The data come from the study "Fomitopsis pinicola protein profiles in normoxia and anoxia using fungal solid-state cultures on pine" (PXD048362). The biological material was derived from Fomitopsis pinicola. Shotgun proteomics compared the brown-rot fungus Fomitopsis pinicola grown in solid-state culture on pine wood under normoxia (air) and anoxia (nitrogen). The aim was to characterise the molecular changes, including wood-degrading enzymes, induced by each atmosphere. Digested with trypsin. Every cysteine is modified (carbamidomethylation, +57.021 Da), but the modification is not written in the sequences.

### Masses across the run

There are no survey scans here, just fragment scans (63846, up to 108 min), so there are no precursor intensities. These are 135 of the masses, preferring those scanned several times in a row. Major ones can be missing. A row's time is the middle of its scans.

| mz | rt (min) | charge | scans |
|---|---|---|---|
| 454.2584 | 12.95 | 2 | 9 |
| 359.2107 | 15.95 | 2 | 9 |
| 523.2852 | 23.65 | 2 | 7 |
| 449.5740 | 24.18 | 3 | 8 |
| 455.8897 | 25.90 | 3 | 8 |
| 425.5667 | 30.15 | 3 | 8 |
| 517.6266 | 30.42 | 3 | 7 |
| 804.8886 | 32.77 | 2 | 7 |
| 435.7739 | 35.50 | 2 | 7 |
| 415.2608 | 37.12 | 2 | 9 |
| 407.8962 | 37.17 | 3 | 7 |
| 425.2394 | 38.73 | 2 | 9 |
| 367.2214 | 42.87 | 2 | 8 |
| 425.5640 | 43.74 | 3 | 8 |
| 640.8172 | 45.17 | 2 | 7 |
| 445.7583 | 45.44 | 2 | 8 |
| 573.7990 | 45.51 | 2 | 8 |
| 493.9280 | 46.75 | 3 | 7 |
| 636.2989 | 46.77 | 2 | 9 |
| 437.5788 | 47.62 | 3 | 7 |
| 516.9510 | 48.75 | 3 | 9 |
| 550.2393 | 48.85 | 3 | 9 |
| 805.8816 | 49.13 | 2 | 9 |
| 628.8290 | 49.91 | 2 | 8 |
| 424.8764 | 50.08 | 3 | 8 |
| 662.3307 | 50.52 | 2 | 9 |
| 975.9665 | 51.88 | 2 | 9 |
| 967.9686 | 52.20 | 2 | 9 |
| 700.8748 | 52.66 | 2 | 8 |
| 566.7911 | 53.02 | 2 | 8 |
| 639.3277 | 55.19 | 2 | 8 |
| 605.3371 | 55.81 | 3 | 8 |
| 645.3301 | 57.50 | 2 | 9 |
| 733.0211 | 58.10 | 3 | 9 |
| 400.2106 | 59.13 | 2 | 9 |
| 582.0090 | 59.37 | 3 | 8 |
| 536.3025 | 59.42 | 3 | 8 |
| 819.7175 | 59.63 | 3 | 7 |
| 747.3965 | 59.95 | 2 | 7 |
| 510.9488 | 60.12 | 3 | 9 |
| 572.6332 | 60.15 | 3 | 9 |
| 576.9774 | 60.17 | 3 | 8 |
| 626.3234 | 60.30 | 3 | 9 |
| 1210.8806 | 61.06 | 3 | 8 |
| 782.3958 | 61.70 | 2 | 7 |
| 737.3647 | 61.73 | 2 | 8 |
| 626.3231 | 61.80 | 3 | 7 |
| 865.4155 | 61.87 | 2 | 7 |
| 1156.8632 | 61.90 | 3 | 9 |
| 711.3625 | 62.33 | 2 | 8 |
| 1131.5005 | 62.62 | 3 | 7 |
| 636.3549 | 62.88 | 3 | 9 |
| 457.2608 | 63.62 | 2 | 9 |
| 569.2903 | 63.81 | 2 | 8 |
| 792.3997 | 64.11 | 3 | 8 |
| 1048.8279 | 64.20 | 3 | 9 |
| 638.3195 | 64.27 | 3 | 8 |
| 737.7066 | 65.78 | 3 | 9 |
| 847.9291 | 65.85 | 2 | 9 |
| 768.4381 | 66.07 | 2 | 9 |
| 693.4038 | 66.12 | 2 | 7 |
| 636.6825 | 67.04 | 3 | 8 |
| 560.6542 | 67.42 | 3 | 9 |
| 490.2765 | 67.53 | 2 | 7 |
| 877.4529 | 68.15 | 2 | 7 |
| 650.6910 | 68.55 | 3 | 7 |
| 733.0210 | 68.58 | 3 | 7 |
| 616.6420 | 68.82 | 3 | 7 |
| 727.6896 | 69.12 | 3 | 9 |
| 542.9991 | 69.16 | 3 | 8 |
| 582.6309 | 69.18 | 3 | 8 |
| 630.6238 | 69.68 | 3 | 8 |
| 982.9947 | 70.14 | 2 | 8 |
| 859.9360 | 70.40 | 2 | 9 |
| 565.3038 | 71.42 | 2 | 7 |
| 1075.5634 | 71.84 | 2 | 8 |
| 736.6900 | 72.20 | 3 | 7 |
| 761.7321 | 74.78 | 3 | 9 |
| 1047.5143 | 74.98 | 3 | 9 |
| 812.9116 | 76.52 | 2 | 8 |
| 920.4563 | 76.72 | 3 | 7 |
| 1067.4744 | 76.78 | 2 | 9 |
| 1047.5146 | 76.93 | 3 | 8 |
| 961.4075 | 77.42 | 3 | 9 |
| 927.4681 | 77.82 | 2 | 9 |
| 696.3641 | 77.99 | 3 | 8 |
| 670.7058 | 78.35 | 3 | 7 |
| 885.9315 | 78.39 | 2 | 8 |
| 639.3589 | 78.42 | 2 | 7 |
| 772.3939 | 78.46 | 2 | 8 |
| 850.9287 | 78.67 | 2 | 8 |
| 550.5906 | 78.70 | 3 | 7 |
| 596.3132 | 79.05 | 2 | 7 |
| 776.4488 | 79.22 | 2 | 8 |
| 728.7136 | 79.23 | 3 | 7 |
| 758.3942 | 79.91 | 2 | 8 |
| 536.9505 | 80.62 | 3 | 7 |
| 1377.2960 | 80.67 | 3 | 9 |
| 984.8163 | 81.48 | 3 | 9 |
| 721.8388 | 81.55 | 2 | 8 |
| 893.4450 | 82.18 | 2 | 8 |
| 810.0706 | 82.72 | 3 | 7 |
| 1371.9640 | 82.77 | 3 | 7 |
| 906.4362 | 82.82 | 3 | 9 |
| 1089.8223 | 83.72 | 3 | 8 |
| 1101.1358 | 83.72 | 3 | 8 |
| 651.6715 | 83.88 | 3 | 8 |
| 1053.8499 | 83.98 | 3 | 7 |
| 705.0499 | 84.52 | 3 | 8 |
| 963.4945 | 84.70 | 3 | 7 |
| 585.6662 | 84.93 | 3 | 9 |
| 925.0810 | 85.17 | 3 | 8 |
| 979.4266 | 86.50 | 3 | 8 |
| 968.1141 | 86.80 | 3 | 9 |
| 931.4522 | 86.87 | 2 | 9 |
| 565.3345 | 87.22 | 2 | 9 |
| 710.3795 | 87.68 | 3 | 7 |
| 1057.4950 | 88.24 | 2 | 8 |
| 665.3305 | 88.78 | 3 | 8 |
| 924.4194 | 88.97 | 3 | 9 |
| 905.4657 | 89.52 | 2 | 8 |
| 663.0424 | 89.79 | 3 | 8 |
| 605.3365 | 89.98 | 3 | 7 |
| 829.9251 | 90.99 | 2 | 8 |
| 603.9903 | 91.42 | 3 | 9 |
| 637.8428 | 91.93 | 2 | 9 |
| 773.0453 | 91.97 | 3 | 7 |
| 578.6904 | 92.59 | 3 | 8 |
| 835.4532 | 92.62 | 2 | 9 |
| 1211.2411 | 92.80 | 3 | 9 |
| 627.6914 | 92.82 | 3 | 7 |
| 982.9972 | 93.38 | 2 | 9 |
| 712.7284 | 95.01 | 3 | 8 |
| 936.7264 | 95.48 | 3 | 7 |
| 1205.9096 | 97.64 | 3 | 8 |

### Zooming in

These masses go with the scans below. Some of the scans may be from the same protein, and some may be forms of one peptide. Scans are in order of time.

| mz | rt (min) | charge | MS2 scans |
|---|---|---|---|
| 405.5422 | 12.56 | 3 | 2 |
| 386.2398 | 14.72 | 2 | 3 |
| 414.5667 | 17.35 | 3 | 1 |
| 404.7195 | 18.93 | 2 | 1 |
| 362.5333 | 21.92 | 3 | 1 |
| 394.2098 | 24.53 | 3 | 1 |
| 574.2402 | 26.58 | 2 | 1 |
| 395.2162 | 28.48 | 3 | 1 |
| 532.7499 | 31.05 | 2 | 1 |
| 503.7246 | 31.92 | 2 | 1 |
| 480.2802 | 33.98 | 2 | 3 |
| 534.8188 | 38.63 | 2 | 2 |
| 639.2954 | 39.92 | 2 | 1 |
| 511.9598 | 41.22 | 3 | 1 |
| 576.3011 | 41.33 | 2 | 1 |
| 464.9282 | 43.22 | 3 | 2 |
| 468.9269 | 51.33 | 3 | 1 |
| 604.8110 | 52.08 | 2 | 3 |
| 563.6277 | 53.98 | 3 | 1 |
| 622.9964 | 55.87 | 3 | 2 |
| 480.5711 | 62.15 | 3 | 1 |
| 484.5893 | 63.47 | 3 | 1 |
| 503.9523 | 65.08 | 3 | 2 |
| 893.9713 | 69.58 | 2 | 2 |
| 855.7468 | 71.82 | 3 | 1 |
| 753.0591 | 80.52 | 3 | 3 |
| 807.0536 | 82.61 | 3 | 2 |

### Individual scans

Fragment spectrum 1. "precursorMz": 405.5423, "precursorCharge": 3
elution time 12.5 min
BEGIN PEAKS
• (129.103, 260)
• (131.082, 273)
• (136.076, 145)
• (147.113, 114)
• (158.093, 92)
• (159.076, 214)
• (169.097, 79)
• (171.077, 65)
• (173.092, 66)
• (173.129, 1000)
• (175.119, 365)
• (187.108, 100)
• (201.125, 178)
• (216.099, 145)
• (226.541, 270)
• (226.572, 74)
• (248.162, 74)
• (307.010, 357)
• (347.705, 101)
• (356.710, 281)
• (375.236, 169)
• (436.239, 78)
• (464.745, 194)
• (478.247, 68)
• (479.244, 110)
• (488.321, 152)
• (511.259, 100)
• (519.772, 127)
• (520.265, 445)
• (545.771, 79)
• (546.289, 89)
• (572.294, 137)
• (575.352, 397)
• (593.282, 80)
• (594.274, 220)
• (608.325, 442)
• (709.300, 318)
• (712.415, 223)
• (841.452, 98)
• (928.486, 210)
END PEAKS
Top hit: ASQSEHSLTVR
Probability correct: 0.99
Runners-up: none found
Source protein: Pyruvate dehydrogenase E1 component subunit beta (FOMPIDRAFT_1046783, S8EHS1, Fomitopsis schrenkii)
Ions assigned:
mz,ion
131.08,a2
158.09,y1-NH3
159.08,b2
173.13,SL-CO internal
175.12,y1
201.13,SL internal
216.10,SQ internal
347.71,y6-H2O(2+)
356.71,y6(2+)
375.24,y3
464.75,y8(2+)
488.32,y4
519.77,y9-H2O(2+)
520.27,y9-NH3(2+)
572.29,y10(2+)
575.35,y5
709.30,b7-H2O
712.42,y6
841.45,y7
928.49,y8

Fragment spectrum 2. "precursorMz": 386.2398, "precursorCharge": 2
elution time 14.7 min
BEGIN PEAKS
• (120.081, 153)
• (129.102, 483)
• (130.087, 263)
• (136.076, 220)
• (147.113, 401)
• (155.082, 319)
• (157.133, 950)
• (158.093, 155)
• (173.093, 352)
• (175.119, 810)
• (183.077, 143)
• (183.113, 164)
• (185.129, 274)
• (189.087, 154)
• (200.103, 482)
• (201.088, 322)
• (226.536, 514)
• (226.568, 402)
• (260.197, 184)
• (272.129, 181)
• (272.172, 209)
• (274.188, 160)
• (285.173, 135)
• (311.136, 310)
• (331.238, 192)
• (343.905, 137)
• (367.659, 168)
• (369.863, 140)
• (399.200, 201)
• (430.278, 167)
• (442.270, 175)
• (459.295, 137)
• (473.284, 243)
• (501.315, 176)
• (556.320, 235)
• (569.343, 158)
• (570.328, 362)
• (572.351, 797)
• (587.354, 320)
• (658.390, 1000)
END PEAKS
Top hit: LAQQALK
Probability correct: 0.99
Runners-up: none found
Source protein: Coatomer subunit alpha (FOMPIDRAFT_102011, S8DVA8, Fomitopsis schrenkii)
Ions assigned:
mz,ion
129.10,y1-H2O
130.09,y1-NH3
147.11,y1
157.13,a2
185.13,b2
260.20,y2
331.24,y3
399.20,AQQA internal
442.27,y4-NH3
459.30,y4
570.33,y5-NH3
587.35,y5
658.39,y6

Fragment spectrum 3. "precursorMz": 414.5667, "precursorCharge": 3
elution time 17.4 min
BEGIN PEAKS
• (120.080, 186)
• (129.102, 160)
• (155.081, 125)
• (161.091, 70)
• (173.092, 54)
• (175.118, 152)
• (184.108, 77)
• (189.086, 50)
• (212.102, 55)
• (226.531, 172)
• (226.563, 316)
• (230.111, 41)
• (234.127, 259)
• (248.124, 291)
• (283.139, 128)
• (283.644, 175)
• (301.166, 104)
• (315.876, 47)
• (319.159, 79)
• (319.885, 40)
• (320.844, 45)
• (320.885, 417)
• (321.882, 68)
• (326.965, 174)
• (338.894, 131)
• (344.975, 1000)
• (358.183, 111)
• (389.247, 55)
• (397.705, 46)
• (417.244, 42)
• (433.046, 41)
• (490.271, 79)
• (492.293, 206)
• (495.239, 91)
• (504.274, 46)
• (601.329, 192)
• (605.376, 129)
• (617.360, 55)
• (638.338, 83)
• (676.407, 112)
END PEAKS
Top hit: RGSGHAAIFVAR
Probability correct: 0.99
Runners-up: none found
Source protein: Coatomer subunit alpha (FOMPIDRAFT_102011, S8DVA8, Fomitopsis schrenkii)
Ions assigned:
mz,ion
120.08,imm. F
175.12,y1
248.12,b5(2+)
283.64,b6(2+)
301.17,b3
319.16,b7(2+)
358.18,b4
492.29,y4
495.24,b5
605.38,y5
676.41,y6

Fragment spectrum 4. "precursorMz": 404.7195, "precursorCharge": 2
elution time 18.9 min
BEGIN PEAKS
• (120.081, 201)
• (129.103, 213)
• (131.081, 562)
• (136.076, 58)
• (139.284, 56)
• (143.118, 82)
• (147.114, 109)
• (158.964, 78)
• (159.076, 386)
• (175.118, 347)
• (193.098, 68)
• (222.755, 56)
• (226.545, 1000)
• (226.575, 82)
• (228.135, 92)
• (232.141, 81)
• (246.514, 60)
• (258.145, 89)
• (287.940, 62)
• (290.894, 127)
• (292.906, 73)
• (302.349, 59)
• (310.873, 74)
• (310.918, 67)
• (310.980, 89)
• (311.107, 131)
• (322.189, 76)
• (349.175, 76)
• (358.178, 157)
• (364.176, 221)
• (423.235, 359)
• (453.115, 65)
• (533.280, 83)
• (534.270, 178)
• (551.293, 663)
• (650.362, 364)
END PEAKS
Top hit: SAVQTFR
Probability correct: 0.98
Runners-up: none found
Source protein: Coatomer subunit alpha (FOMPIDRAFT_102011, S8DVA8, Fomitopsis schrenkii)
Ions assigned:
mz,ion
120.08,imm. F
131.08,a2
159.08,b2
175.12,y1
228.14,VQ internal
258.15,b3
322.19,y2
423.24,y3
533.28,y4-H2O
534.27,y4-NH3
551.29,y4
650.36,y5

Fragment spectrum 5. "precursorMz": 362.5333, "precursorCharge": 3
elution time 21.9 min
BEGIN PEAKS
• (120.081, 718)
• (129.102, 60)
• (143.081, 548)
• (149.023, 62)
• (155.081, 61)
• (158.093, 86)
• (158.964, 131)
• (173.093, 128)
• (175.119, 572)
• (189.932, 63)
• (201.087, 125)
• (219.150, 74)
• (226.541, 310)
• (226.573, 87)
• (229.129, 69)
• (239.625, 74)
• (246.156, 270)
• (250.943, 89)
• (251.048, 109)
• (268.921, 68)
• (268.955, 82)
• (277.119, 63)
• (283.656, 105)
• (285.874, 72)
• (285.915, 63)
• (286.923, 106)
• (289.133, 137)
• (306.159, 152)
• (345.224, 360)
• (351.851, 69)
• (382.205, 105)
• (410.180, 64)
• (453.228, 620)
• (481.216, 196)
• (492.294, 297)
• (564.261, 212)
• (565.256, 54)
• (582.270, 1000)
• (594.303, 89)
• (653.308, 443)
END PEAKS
Top hit: GSGHAAIFVAR
Probability correct: 0.99
Runners-up: none found
Source protein: Coatomer subunit alpha (FOMPIDRAFT_102011, S8DVA8, Fomitopsis schrenkii)
Ions assigned:
mz,ion
120.08,imm. F
158.09,y1-NH3
175.12,y1
229.13,y2-NH3
246.16,y2
345.22,y3
410.18,b5
481.22,b6
492.29,y4
594.30,b7

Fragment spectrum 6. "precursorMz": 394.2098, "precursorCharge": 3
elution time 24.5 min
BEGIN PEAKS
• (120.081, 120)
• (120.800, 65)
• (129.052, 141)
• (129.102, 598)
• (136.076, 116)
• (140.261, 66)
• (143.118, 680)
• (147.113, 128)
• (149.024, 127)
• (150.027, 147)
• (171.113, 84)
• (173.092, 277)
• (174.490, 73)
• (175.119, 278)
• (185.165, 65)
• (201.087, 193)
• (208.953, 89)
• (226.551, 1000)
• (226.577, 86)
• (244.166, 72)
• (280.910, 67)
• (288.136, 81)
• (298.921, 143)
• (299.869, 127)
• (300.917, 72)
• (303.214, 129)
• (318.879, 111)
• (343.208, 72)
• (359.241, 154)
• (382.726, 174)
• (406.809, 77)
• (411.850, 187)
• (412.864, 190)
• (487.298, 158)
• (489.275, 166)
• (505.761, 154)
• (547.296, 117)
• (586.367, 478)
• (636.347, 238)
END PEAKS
Top hit: GLMDKFGEKR
Probability correct: 0.99
Runners-up: none found
Source protein: Pyruvate dehydrogenase E1 component subunit beta (FOMPIDRAFT_1046783, S8EHS1, Fomitopsis schrenkii)
Ions assigned:
mz,ion
120.08,imm. F
143.12,a2
171.11,b2
175.12,y1
303.21,y2
382.73,y6(2+)
489.28,y4
505.76,y8(2+)
636.35,y5

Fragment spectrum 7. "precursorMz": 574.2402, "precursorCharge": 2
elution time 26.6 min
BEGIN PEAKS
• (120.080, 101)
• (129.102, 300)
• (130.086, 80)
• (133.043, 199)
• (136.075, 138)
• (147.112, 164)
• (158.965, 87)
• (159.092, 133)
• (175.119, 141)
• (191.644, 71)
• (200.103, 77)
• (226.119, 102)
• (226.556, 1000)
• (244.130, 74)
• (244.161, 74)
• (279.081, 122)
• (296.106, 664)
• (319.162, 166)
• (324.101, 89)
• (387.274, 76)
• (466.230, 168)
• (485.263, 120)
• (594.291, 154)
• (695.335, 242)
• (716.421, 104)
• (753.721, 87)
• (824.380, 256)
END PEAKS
Top hit: CYETGAFGDK
Probability correct: 0.99
Runners-up: none found
Source protein: ATP-dependent (S)-NAD(P)H-hydrate dehydratase (FOMPIDRAFT_1143035, S8FP36, Fomitopsis schrenkii)
Ions assigned:
mz,ion
120.08,imm. F
129.10,y1-H2O
130.09,y1-NH3
133.04,a1
136.08,imm. Y
147.11,y1
244.13,y2-H2O
296.11,a2
319.16,y3
324.10,b2
466.23,y4
594.29,y6
695.34,y7
824.38,y8

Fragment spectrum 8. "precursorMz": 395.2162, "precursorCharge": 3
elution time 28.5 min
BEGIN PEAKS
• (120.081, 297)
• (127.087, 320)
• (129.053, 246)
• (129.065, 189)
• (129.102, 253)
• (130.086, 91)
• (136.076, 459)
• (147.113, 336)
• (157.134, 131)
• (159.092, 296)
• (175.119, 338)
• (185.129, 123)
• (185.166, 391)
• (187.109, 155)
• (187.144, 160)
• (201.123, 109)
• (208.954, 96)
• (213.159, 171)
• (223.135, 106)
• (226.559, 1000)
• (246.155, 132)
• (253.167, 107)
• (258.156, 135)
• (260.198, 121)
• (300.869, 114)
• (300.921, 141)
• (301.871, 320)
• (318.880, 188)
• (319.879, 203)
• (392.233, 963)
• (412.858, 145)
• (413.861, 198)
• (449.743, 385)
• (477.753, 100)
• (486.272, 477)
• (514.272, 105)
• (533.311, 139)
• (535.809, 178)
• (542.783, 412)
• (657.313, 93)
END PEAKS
Top hit: VWDIRPQNR
Probability correct: 0.99
Runners-up: none found
Source protein: Coatomer subunit alpha (FOMPIDRAFT_102011, S8DVA8, Fomitopsis schrenkii)
Ions assigned:
mz,ion
159.09,imm. W
175.12,y1
258.16,a2
392.23,y6(2+)
449.74,y7(2+)
486.27,a4
514.27,b4
542.78,y8(2+)

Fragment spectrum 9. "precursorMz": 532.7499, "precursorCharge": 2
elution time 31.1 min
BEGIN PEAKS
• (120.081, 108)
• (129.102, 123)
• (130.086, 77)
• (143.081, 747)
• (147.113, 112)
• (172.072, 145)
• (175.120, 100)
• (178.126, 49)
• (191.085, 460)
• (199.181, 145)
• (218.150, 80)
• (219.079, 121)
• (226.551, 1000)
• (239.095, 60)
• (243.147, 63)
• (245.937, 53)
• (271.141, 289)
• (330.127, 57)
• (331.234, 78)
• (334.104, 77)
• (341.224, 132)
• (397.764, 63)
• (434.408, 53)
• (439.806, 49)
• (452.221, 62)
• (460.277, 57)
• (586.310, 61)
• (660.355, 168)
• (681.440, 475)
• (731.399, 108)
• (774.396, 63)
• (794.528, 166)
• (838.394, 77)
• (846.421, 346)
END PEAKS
Top hit: SMDAAEELAK
Probability correct: 0.99
Runners-up: none found
Source protein: Pyruvate dehydrogenase E1 component subunit beta (FOMPIDRAFT_1046783, S8EHS1, Fomitopsis schrenkii)
Ions assigned:
mz,ion
129.10,y1-H2O
130.09,y1-NH3
147.11,y1
191.09,a2
218.15,y2
219.08,b2
330.13,AEE internal
331.23,y3
334.10,b3
460.28,y4
660.36,y6
731.40,y7
846.42,y8

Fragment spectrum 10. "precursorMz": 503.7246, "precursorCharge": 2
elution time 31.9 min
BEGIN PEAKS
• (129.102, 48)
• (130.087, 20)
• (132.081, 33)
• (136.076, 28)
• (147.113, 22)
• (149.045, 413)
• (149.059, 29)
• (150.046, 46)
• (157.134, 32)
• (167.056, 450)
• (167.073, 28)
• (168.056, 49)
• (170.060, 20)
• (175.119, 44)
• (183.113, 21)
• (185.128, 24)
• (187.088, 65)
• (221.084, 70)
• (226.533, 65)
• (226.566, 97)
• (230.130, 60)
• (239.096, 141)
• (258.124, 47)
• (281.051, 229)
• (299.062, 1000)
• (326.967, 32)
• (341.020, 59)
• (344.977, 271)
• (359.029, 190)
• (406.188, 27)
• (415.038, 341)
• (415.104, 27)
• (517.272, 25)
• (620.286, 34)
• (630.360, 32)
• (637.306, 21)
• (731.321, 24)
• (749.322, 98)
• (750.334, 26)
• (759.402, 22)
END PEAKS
Top hit: AWEVDACR
Probability correct: 0.90
Runners-up: none found
Source protein: Coatomer subunit alpha (FOMPIDRAFT_102011, S8DVA8, Fomitopsis schrenkii)
Ions assigned:
mz,ion
175.12,y1
230.13,a2
258.12,b2
406.19,y3
620.29,y5
731.32,y6-H2O
749.32,y6

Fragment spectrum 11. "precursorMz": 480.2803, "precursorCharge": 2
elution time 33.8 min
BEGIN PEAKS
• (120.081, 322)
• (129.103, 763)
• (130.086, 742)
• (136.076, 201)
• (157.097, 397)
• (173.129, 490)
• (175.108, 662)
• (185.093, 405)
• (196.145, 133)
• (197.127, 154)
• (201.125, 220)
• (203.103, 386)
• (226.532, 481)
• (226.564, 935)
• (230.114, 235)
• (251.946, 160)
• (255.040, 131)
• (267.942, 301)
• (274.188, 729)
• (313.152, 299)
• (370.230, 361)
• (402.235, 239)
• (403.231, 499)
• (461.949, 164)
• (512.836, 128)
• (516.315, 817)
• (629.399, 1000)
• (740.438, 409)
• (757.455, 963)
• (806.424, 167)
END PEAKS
Top hit: TTQLIEVR
Probability correct: 0.99
Runners-up: none found
Source protein: Coatomer subunit alpha (FOMPIDRAFT_102011, S8DVA8, Fomitopsis schrenkii)
Ions assigned:
mz,ion
175.11,a2
185.09,b2-H2O
203.10,b2
230.11,TQ internal
274.19,y2
313.15,b3-H2O
370.23,y6-H2O(2+)
403.23,y3
516.32,y4
629.40,y5
740.44,y6-NH3
757.46,y6

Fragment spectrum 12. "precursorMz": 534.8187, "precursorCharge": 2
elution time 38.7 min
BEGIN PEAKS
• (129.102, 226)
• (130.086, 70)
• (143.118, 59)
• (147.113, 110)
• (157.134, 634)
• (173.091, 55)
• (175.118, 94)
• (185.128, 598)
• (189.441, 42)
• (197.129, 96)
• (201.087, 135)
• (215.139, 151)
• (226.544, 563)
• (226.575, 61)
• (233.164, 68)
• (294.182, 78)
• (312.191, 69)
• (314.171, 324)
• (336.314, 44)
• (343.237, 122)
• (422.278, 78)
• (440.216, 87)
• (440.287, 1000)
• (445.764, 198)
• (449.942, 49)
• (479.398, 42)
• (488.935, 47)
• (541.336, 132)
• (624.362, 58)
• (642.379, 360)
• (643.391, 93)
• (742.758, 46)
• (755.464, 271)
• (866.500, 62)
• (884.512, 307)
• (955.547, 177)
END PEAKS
Top hit: LAEITTPPVK
Probability correct: 0.99
Runners-up: none found
Source protein: Coatomer subunit alpha (FOMPIDRAFT_102011, S8DVA8, Fomitopsis schrenkii)
Ions assigned:
mz,ion
129.10,y1-H2O
130.09,y1-NH3
147.11,y1
157.13,a2
173.09,AE-CO internal
185.13,b2
197.13,PV internal
201.09,AE internal
215.14,IT internal
294.18,PPV internal
314.17,b3
343.24,y3
422.28,y4-H2O
440.29,y4
541.34,y5
642.38,y6
755.46,y7
866.50,y8-H2O
884.51,y8
955.55,y9

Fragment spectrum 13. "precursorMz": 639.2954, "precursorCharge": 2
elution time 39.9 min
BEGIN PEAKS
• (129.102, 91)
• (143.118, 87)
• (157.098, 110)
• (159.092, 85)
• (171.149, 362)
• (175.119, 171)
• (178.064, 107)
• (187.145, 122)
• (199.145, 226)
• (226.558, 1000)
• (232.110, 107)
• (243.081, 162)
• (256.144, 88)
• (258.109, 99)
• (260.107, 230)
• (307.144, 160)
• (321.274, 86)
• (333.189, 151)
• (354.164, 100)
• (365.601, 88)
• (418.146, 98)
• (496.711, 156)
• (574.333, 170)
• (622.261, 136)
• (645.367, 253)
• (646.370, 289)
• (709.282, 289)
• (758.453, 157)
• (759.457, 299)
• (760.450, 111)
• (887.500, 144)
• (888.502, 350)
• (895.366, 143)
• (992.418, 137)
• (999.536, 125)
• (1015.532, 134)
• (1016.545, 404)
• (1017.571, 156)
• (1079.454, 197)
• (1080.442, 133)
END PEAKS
Top hit: VVSPWSAEDCK
Probability correct: 0.99
Runners-up: none found
Source protein: Pyruvate dehydrogenase E1 component subunit beta (FOMPIDRAFT_1046783, S8EHS1, Fomitopsis schrenkii)
Ions assigned:
mz,ion
129.10,y1-H2O
159.09,imm. W
171.15,a2
199.15,b2
307.14,y2
496.71,y8(2+)
622.26,y5
709.28,y6
895.37,y7
992.42,y8
1079.45,y9
Likely also present: VCQELAQLSAR (2+), giving y1 175.12, b2 260.11, y3 333.19, y5 574.33, y6 645.37, y7 758.45, y8 887.50

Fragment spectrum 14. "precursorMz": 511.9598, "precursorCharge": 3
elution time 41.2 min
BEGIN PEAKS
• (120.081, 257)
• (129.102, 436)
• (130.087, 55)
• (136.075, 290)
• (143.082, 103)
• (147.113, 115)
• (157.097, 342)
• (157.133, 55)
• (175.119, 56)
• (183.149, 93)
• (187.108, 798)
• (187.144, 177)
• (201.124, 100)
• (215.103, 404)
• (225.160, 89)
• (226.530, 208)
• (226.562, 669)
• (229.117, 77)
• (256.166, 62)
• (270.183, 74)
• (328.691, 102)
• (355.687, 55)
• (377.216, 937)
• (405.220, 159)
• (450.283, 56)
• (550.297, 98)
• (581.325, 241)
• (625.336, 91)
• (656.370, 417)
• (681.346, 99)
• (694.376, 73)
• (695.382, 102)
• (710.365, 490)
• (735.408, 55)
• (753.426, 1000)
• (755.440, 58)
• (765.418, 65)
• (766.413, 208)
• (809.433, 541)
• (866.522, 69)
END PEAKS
Top hit: KAVLTPNVMEFKR as its M+1 isotope
Probability correct: 0.65
Runners-up: none found
Source protein: ATP-dependent (S)-NAD(P)H-hydrate dehydratase (FOMPIDRAFT_1143035, S8FP36, Fomitopsis schrenkii), if the peptide is right
Ions assigned:
mz,ion
120.08,imm. F
175.12,y1
355.69,y5(2+)
405.22,y6(2+)
450.28,y3
694.38,y12-NH3(2+)
710.37,y5
809.43,y6

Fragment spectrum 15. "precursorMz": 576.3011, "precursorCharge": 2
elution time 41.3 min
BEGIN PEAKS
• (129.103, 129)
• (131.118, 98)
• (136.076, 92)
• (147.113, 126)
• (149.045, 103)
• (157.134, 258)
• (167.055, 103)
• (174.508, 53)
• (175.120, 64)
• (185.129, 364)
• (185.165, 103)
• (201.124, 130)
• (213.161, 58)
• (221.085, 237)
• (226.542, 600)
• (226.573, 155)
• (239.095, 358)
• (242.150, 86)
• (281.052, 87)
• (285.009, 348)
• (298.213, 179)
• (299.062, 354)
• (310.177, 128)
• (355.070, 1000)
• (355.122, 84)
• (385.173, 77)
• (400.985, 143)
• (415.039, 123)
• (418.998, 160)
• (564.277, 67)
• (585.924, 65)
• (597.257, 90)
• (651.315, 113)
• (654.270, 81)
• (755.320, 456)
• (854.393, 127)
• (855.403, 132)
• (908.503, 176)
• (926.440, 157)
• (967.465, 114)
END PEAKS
Top hit: ALLVTGGDDYK
Probability correct: 0.99
Runners-up: none found
Source protein: Coatomer subunit alpha (FOMPIDRAFT_102011, S8DVA8, Fomitopsis schrenkii)
Ions assigned:
mz,ion
129.10,y1-H2O
136.08,imm. Y
147.11,y1
157.13,a2
185.13,b2
298.21,b3
310.18,y2
597.26,y5
654.27,y6
755.32,y7
854.39,y8
855.40,y8 iso1
967.47,y9

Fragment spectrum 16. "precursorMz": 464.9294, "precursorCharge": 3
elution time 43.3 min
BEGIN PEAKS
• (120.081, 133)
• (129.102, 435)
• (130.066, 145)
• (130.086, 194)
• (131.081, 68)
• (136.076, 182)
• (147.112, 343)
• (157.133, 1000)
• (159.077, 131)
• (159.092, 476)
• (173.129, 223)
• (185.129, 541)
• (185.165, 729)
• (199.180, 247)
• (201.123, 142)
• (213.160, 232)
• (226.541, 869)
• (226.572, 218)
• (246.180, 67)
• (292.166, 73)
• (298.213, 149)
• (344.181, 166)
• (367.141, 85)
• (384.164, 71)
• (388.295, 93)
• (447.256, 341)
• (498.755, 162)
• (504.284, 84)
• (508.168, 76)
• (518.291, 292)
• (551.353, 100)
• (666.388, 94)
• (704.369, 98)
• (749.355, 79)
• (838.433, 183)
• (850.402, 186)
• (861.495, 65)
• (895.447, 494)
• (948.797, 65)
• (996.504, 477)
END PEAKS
Relative to scan 15, the neutral mass is about 241.18 Da heavier. The peaks in common include that scan's b2, b3 and y1. Shifted by that mass: scan 15's y2 to 551.35 (y4 here), y5 to 838.43 (y7 here), y6 to 895.45 (y8 here), y7 to 996.50 (y9 here).
Top hit: ALLVTGGDDYKIK
Probability correct: 0.99
Runners-up: none found
Source protein: Coatomer subunit alpha (FOMPIDRAFT_102011, S8DVA8, Fomitopsis schrenkii)
Ions assigned:
mz,ion
129.10,y1-H2O
130.09,y1-NH3
131.08,TG-CO internal
136.08,imm. Y
147.11,y1
157.13,a2
159.08,TG internal
173.13,VT-CO internal
185.13,b2
185.17,LV-CO internal
201.12,VT internal
213.16,LV internal
292.17,YK internal
298.21,b3
388.30,y3
498.76,y9(2+)
551.35,y4
666.39,y5
838.43,y7
895.45,y8
996.50,y9

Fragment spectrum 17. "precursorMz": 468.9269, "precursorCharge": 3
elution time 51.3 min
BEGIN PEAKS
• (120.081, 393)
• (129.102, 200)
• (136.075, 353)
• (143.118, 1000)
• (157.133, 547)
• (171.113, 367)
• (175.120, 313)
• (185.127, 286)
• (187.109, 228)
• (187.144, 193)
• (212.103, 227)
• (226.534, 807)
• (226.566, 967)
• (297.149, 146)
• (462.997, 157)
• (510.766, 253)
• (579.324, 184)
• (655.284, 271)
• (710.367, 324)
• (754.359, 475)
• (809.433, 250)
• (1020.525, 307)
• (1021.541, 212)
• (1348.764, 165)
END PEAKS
Top hit: AVLTPNVMEFKR
Probability correct: 0.99
Runners-up: none found
Source protein: ATP-dependent (S)-NAD(P)H-hydrate dehydratase (FOMPIDRAFT_1143035, S8FP36, Fomitopsis schrenkii)
Ions assigned:
mz,ion
120.08,imm. F
143.12,a2
171.11,b2
175.12,y1
510.77,y8(2+)
579.32,y4
710.37,y5
809.43,y6
1020.53,y8

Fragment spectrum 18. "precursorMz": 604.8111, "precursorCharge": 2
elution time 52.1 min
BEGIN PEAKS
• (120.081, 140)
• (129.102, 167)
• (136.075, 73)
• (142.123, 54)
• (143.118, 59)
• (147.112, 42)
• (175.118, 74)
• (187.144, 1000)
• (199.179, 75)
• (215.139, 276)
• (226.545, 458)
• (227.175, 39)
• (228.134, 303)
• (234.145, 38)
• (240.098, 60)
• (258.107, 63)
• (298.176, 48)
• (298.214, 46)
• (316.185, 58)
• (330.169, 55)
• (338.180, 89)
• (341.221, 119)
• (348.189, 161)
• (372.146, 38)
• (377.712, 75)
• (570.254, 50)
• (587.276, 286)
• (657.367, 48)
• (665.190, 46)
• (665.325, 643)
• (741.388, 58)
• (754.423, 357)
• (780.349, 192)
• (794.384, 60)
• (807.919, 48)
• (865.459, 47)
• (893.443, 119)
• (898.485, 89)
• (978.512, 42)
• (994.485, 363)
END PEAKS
Top hit: TITIDPTEYR
Probability correct: 0.99
Runners-up: none found
Source protein: Coatomer subunit alpha (FOMPIDRAFT_102011, S8DVA8, Fomitopsis schrenkii)
Ions assigned:
mz,ion
136.08,imm. Y
175.12,y1
187.14,a2
215.14,b2
298.18,b3-H2O
316.19,b3
338.18,y2
665.33,y5
780.35,y6
893.44,y7
994.49,y8

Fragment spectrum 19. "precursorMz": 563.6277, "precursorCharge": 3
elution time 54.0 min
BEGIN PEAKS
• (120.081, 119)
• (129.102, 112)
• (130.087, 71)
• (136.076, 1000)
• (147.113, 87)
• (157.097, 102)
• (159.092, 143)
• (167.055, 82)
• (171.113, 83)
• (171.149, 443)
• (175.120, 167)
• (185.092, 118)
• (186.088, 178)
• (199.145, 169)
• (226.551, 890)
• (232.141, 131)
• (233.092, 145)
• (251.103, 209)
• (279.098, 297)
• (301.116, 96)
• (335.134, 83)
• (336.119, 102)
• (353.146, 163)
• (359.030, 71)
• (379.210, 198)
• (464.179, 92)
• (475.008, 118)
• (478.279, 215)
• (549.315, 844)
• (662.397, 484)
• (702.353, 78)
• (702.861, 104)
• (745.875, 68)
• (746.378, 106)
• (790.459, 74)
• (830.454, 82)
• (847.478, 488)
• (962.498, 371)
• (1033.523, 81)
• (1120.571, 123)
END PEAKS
Compared with scan 13, this peptide measures about 411.29 Da heavier. Shared peaks include that scan's b2. Moved by the same mass, divided by the ion's charge: scan 13's y6 to 1120.57 (y10 here), y8(2+) to 702.35 (y12(2+) here).
Top hit: VVSPWSAEDCKGLLK
Probability correct: 0.90
Runners-up: none found
Source protein: Pyruvate dehydrogenase E1 component subunit beta (FOMPIDRAFT_1046783, S8EHS1, Fomitopsis schrenkii)
Ions assigned:
mz,ion
129.10,y1-H2O
130.09,y1-NH3
147.11,y1
159.09,imm. W
171.15,a2
199.15,b2
702.35,y12(2+)
702.86,y12(2+) iso1
745.88,y13(2+)
746.38,y13(2+) iso1
962.50,y8
1120.57,y10
Likely also present: YDGQIAVFGR (2+), giving y1 175.12, y2 232.14, b2 279.10, b3 336.12, y3 379.21, b4 464.18, y4 478.28, y5 549.32, y6 662.40, y7 790.46, y8 847.48

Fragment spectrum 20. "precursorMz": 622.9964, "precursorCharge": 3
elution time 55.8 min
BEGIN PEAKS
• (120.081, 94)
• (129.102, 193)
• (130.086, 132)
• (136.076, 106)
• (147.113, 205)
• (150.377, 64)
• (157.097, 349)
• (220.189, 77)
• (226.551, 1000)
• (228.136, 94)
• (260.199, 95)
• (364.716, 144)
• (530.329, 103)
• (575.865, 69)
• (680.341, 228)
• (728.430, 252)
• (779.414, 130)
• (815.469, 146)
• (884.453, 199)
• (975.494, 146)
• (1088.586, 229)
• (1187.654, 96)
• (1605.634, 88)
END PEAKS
Top hit: VGADLSHVICSPTAAGAIK
Probability correct: 0.99
Runners-up: none found
Source protein: ATP-dependent (S)-NAD(P)H-hydrate dehydratase (FOMPIDRAFT_1143035, S8FP36, Fomitopsis schrenkii)
Ions assigned:
mz,ion
129.10,a2
130.09,y1-NH3
147.11,y1
157.10,b2
228.14,b3
260.20,y2
364.72,y8(2+)
530.33,y6
680.34,b7
728.43,y8
779.41,b8
815.47,y9
884.45,y18(2+)
975.49,y10
1088.59,y11
1187.65,y12

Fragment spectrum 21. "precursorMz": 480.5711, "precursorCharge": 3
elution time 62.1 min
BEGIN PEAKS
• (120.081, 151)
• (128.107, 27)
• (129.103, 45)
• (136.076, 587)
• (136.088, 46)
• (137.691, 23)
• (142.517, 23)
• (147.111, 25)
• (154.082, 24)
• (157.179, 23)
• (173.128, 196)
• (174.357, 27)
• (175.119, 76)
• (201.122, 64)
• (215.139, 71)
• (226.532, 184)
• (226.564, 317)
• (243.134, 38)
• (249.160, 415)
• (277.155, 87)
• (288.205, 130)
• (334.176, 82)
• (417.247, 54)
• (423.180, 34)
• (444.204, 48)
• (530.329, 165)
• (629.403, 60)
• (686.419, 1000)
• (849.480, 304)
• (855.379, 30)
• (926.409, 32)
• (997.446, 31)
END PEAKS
Top hit: SLELAAYFTHCK
Probability correct: 0.99
Runners-up: none found
Source protein: Coatomer subunit alpha (FOMPIDRAFT_102011, S8DVA8, Fomitopsis schrenkii)
Ions assigned:
mz,ion
120.08,imm. F
136.08,imm. Y
147.11,y1
173.13,a2
201.12,b2
444.20,y3
855.38,y6
926.41,y7
997.45,y8

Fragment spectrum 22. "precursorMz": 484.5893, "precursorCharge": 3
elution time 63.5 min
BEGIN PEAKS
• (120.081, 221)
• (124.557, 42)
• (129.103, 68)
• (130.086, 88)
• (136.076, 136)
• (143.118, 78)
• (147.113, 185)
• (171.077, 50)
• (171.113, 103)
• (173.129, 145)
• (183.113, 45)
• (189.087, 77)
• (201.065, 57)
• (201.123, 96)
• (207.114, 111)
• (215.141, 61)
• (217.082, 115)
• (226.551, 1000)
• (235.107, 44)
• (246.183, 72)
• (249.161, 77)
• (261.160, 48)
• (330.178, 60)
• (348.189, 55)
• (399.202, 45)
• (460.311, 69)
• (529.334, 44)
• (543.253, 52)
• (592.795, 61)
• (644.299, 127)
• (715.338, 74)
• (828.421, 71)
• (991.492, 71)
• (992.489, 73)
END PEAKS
Top hit: LSFLYLATGSHDK
Probability correct: 0.99
Runners-up: none found
Source protein: Coatomer subunit alpha (FOMPIDRAFT_102011, S8DVA8, Fomitopsis schrenkii)
Ions assigned:
mz,ion
120.08,imm. F
129.10,y1-H2O
130.09,y1-NH3
136.08,imm. Y
147.11,y1
173.13,a2
183.11,b2-H2O
201.12,b2
235.11,y4-NH3(2+)
261.16,FL internal
330.18,b3-H2O
348.19,b3
399.20,y3
543.25,y5
644.30,y6
715.34,y7
828.42,y8
991.49,y9
992.49,y9 iso1

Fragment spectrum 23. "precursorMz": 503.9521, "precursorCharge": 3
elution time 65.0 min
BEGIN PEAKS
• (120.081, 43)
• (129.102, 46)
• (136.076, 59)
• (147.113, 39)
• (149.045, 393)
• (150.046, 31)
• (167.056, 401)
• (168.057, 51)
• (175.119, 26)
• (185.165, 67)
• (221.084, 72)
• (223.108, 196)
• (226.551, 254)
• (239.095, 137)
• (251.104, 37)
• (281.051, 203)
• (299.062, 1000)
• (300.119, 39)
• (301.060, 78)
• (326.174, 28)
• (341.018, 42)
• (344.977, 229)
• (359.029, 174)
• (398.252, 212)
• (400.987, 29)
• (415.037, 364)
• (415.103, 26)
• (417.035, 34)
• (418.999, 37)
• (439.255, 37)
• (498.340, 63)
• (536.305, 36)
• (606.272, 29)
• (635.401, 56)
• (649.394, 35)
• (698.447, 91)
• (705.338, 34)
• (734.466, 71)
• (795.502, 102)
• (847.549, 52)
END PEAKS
Top hit: SYSPDLIVHPILR
Probability correct: 0.90
Runners-up: none found
Source protein: ATP-dependent (S)-NAD(P)H-hydrate dehydratase (FOMPIDRAFT_1143035, S8FP36, Fomitopsis schrenkii)
Ions assigned:
mz,ion
136.08,imm. Y
175.12,y1
223.11,a2
251.10,b2
498.34,y4
635.40,y5
734.47,y6
847.55,y7

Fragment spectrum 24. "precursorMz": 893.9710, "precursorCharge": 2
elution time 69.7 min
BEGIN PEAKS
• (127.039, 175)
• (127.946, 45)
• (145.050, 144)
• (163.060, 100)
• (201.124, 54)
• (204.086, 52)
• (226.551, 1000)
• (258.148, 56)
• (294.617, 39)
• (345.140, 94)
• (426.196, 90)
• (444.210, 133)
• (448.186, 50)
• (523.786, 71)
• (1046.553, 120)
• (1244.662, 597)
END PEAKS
Top hit: VTGADVPTPYAINLEAR
Probability correct: 0.90
Runners-up: none found
Source protein: Pyruvate dehydrogenase E1 component subunit beta (FOMPIDRAFT_1046783, S8EHS1, Fomitopsis schrenkii)
Ions assigned:
mz,ion
201.12,b2
258.15,b3
345.14,TGAD internal
426.20,b5-H2O
444.21,b5
523.79,y9(2+)
1046.55,y9
1244.66,y11

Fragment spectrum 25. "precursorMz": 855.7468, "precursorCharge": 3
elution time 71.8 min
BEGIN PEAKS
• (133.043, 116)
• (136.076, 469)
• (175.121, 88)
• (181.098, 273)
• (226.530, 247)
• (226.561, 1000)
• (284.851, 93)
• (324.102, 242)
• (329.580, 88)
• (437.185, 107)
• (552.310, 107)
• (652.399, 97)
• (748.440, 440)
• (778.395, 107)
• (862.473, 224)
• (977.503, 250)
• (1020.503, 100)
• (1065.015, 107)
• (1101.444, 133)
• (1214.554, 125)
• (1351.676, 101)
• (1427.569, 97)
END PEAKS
Top hit: YCLAQGDHGVICTLDNPVYLTR
Probability correct: 0.90
Runners-up: none found
Source protein: Coatomer subunit alpha (FOMPIDRAFT_102011, S8DVA8, Fomitopsis schrenkii)
Ions assigned:
mz,ion
133.04,imm. C(cam)
136.08,imm. Y
175.12,y1
324.10,b2
437.19,b3
552.31,y4
748.44,y6
862.47,y7
977.50,y8
1020.50,y18-H2O(2+)
1065.02,y19(2+)
1214.55,b11
1351.68,y11

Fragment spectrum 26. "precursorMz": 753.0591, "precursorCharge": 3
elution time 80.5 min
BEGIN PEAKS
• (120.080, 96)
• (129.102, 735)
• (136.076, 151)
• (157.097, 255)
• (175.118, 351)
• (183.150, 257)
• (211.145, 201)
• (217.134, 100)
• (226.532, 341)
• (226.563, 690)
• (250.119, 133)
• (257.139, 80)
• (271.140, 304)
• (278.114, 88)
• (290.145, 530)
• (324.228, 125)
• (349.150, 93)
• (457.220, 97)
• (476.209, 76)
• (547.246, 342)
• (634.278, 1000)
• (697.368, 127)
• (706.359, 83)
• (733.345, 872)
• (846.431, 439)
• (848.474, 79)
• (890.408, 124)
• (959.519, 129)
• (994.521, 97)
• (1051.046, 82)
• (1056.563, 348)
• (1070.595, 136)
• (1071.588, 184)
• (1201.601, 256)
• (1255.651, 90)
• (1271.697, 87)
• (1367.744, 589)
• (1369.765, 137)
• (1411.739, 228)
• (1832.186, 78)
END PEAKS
Top hit: GVNYATFHPTLPLIVSAADDR
Probability correct: 0.99
Runners-up: none found
Source protein: Coatomer subunit alpha (FOMPIDRAFT_102011, S8DVA8, Fomitopsis schrenkii)
Ions assigned:
mz,ion
120.08,imm. F
129.10,a2
136.08,imm. Y
157.10,b2
175.12,y1
183.15,LP-CO internal
211.15,LP internal
250.12,NY-CO internal
271.14,b3
278.11,NY internal
290.15,y2
324.23,LPL internal
349.15,NYA internal
457.22,ATFH internal
476.21,y4
547.25,y5
634.28,y6
697.37,b13-H2O(2+)
733.35,y7
846.43,y8
890.41,b8
959.52,y9
1051.05,y19(2+)
1056.56,y10
1201.60,b11
1367.74,y13
1411.74,b13

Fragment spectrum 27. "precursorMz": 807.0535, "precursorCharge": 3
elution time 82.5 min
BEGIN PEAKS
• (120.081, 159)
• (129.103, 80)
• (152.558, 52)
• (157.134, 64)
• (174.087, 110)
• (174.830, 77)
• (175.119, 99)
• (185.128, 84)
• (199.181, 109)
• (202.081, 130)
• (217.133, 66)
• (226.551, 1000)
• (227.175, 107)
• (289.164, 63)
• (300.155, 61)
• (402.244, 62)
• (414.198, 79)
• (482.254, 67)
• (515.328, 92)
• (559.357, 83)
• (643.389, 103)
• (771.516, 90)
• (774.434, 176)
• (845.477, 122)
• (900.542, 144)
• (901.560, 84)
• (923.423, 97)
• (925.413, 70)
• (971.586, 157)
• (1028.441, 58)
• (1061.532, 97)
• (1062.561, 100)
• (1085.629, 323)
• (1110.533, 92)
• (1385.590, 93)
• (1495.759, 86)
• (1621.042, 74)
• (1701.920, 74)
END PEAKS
Top hit: NSPFAGDHVAAGSFDTAMQLLNR
Probability correct: 0.90
Runners-up: none found
Source protein: Coatomer subunit alpha (FOMPIDRAFT_102011, S8DVA8, Fomitopsis schrenkii)
Ions assigned:
mz,ion
120.08,imm. F
174.09,a2
175.12,y1
202.08,b2
289.16,y2
402.24,y3
515.33,y4
643.39,y5
774.43,y6
845.48,y7
925.41,b9
1061.53,y9
Likely also present: LADNLNAEIVLGTIR (2+), giving b2 185.13, b3 300.16, b4 414.20, y5 559.36, y9 971.59, y10 1085.63

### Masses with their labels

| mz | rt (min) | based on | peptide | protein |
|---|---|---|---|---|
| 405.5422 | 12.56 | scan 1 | ASQSEHSLTVR | Pyruvate dehydrogenase E1 component subunit beta (S8EHS1) |
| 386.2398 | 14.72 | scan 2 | LAQQALK | Coatomer subunit alpha (S8DVA8) |
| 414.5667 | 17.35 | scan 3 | RGSGHAAIFVAR | Coatomer subunit alpha (S8DVA8) |
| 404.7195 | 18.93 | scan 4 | SAVQTFR | Coatomer subunit alpha (S8DVA8) |
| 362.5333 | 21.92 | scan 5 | GSGHAAIFVAR | Coatomer subunit alpha (S8DVA8) |
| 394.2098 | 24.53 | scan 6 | GLMDKFGEKR | Pyruvate dehydrogenase E1 component subunit beta (S8EHS1) |
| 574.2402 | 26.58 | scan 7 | CYETGAFGDK | ATP-dependent (S)-NAD(P)H-hydrate dehydratase (S8FP36) |
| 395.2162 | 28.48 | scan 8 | VWDIRPQNR | Coatomer subunit alpha (S8DVA8) |
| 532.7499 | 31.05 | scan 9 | SMDAAEELAK | Pyruvate dehydrogenase E1 component subunit beta (S8EHS1) |
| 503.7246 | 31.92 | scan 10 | AWEVDACR | Coatomer subunit alpha (S8DVA8) |
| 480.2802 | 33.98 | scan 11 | TTQLIEVR | Coatomer subunit alpha (S8DVA8) |
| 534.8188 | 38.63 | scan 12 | LAEITTPPVK | Coatomer subunit alpha (S8DVA8) |
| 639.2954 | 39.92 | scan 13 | VVSPWSAEDCK | Pyruvate dehydrogenase E1 component subunit beta (S8EHS1) |
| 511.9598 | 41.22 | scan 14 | KAVLTPNVMEFKR as its M+1 isotope (uncertain) | ATP-dependent (S)-NAD(P)H-hydrate dehydratase (S8FP36), if the peptide is right |
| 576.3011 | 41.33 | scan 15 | ALLVTGGDDYK | Coatomer subunit alpha (S8DVA8) |
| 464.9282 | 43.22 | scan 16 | ALLVTGGDDYKIK | Coatomer subunit alpha (S8DVA8) |
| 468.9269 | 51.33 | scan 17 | AVLTPNVMEFKR | ATP-dependent (S)-NAD(P)H-hydrate dehydratase (S8FP36) |
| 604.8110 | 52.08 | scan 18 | TITIDPTEYR | Coatomer subunit alpha (S8DVA8) |
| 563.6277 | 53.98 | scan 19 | VVSPWSAEDCKGLLK | Pyruvate dehydrogenase E1 component subunit beta (S8EHS1) |
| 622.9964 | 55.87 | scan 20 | VGADLSHVICSPTAAGAIK | ATP-dependent (S)-NAD(P)H-hydrate dehydratase (S8FP36) |
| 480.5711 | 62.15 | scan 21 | SLELAAYFTHCK | Coatomer subunit alpha (S8DVA8) |
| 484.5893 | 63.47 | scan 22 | LSFLYLATGSHDK | Coatomer subunit alpha (S8DVA8) |
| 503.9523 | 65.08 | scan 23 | SYSPDLIVHPILR | ATP-dependent (S)-NAD(P)H-hydrate dehydratase (S8FP36) |
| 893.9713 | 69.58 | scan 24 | VTGADVPTPYAINLEAR | Pyruvate dehydrogenase E1 component subunit beta (S8EHS1) |
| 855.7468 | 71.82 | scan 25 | YCLAQGDHGVICTLDNPVYLTR | Coatomer subunit alpha (S8DVA8) |
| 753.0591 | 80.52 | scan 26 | GVNYATFHPTLPLIVSAADDR | Coatomer subunit alpha (S8DVA8) |
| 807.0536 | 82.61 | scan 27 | NSPFAGDHVAAGSFDTAMQLLNR | Coatomer subunit alpha (S8DVA8) |

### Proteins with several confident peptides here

- Scans 1, 6, 9, 13, 19 and 24: 6 peptides of Pyruvate dehydrogenase E1 component subunit beta (FOMPIDRAFT_1046783, S8EHS1, Fomitopsis schrenkii). These scans cover residues 35-45, 81-90, 183-197, 258-267 and 334-350 of its 370 residues.
- Scans 2, 3, 4, 5, 8, 10, 11, 12, 15, 16, 18, 21, 22, 25, 26 and 27: 16 peptides of Coatomer subunit alpha (FOMPIDRAFT_102011, S8DVA8, Fomitopsis schrenkii). These scans cover residues 67-88, 204-224, 236-243, 279-285, 409-420, 429-436, 482-491, 550-571, 588-597, 676-682, 702-714, 914-936 and 1075-1086 of its 1212 residues.
- Scans 7, 17, 20 and 23: 4 peptides of ATP-dependent (S)-NAD(P)H-hydrate dehydratase (FOMPIDRAFT_1143035, S8FP36, Fomitopsis schrenkii). These scans cover residues 53-84, 159-170 and 257-266 of its 332 residues. Scan 14 may belong here too.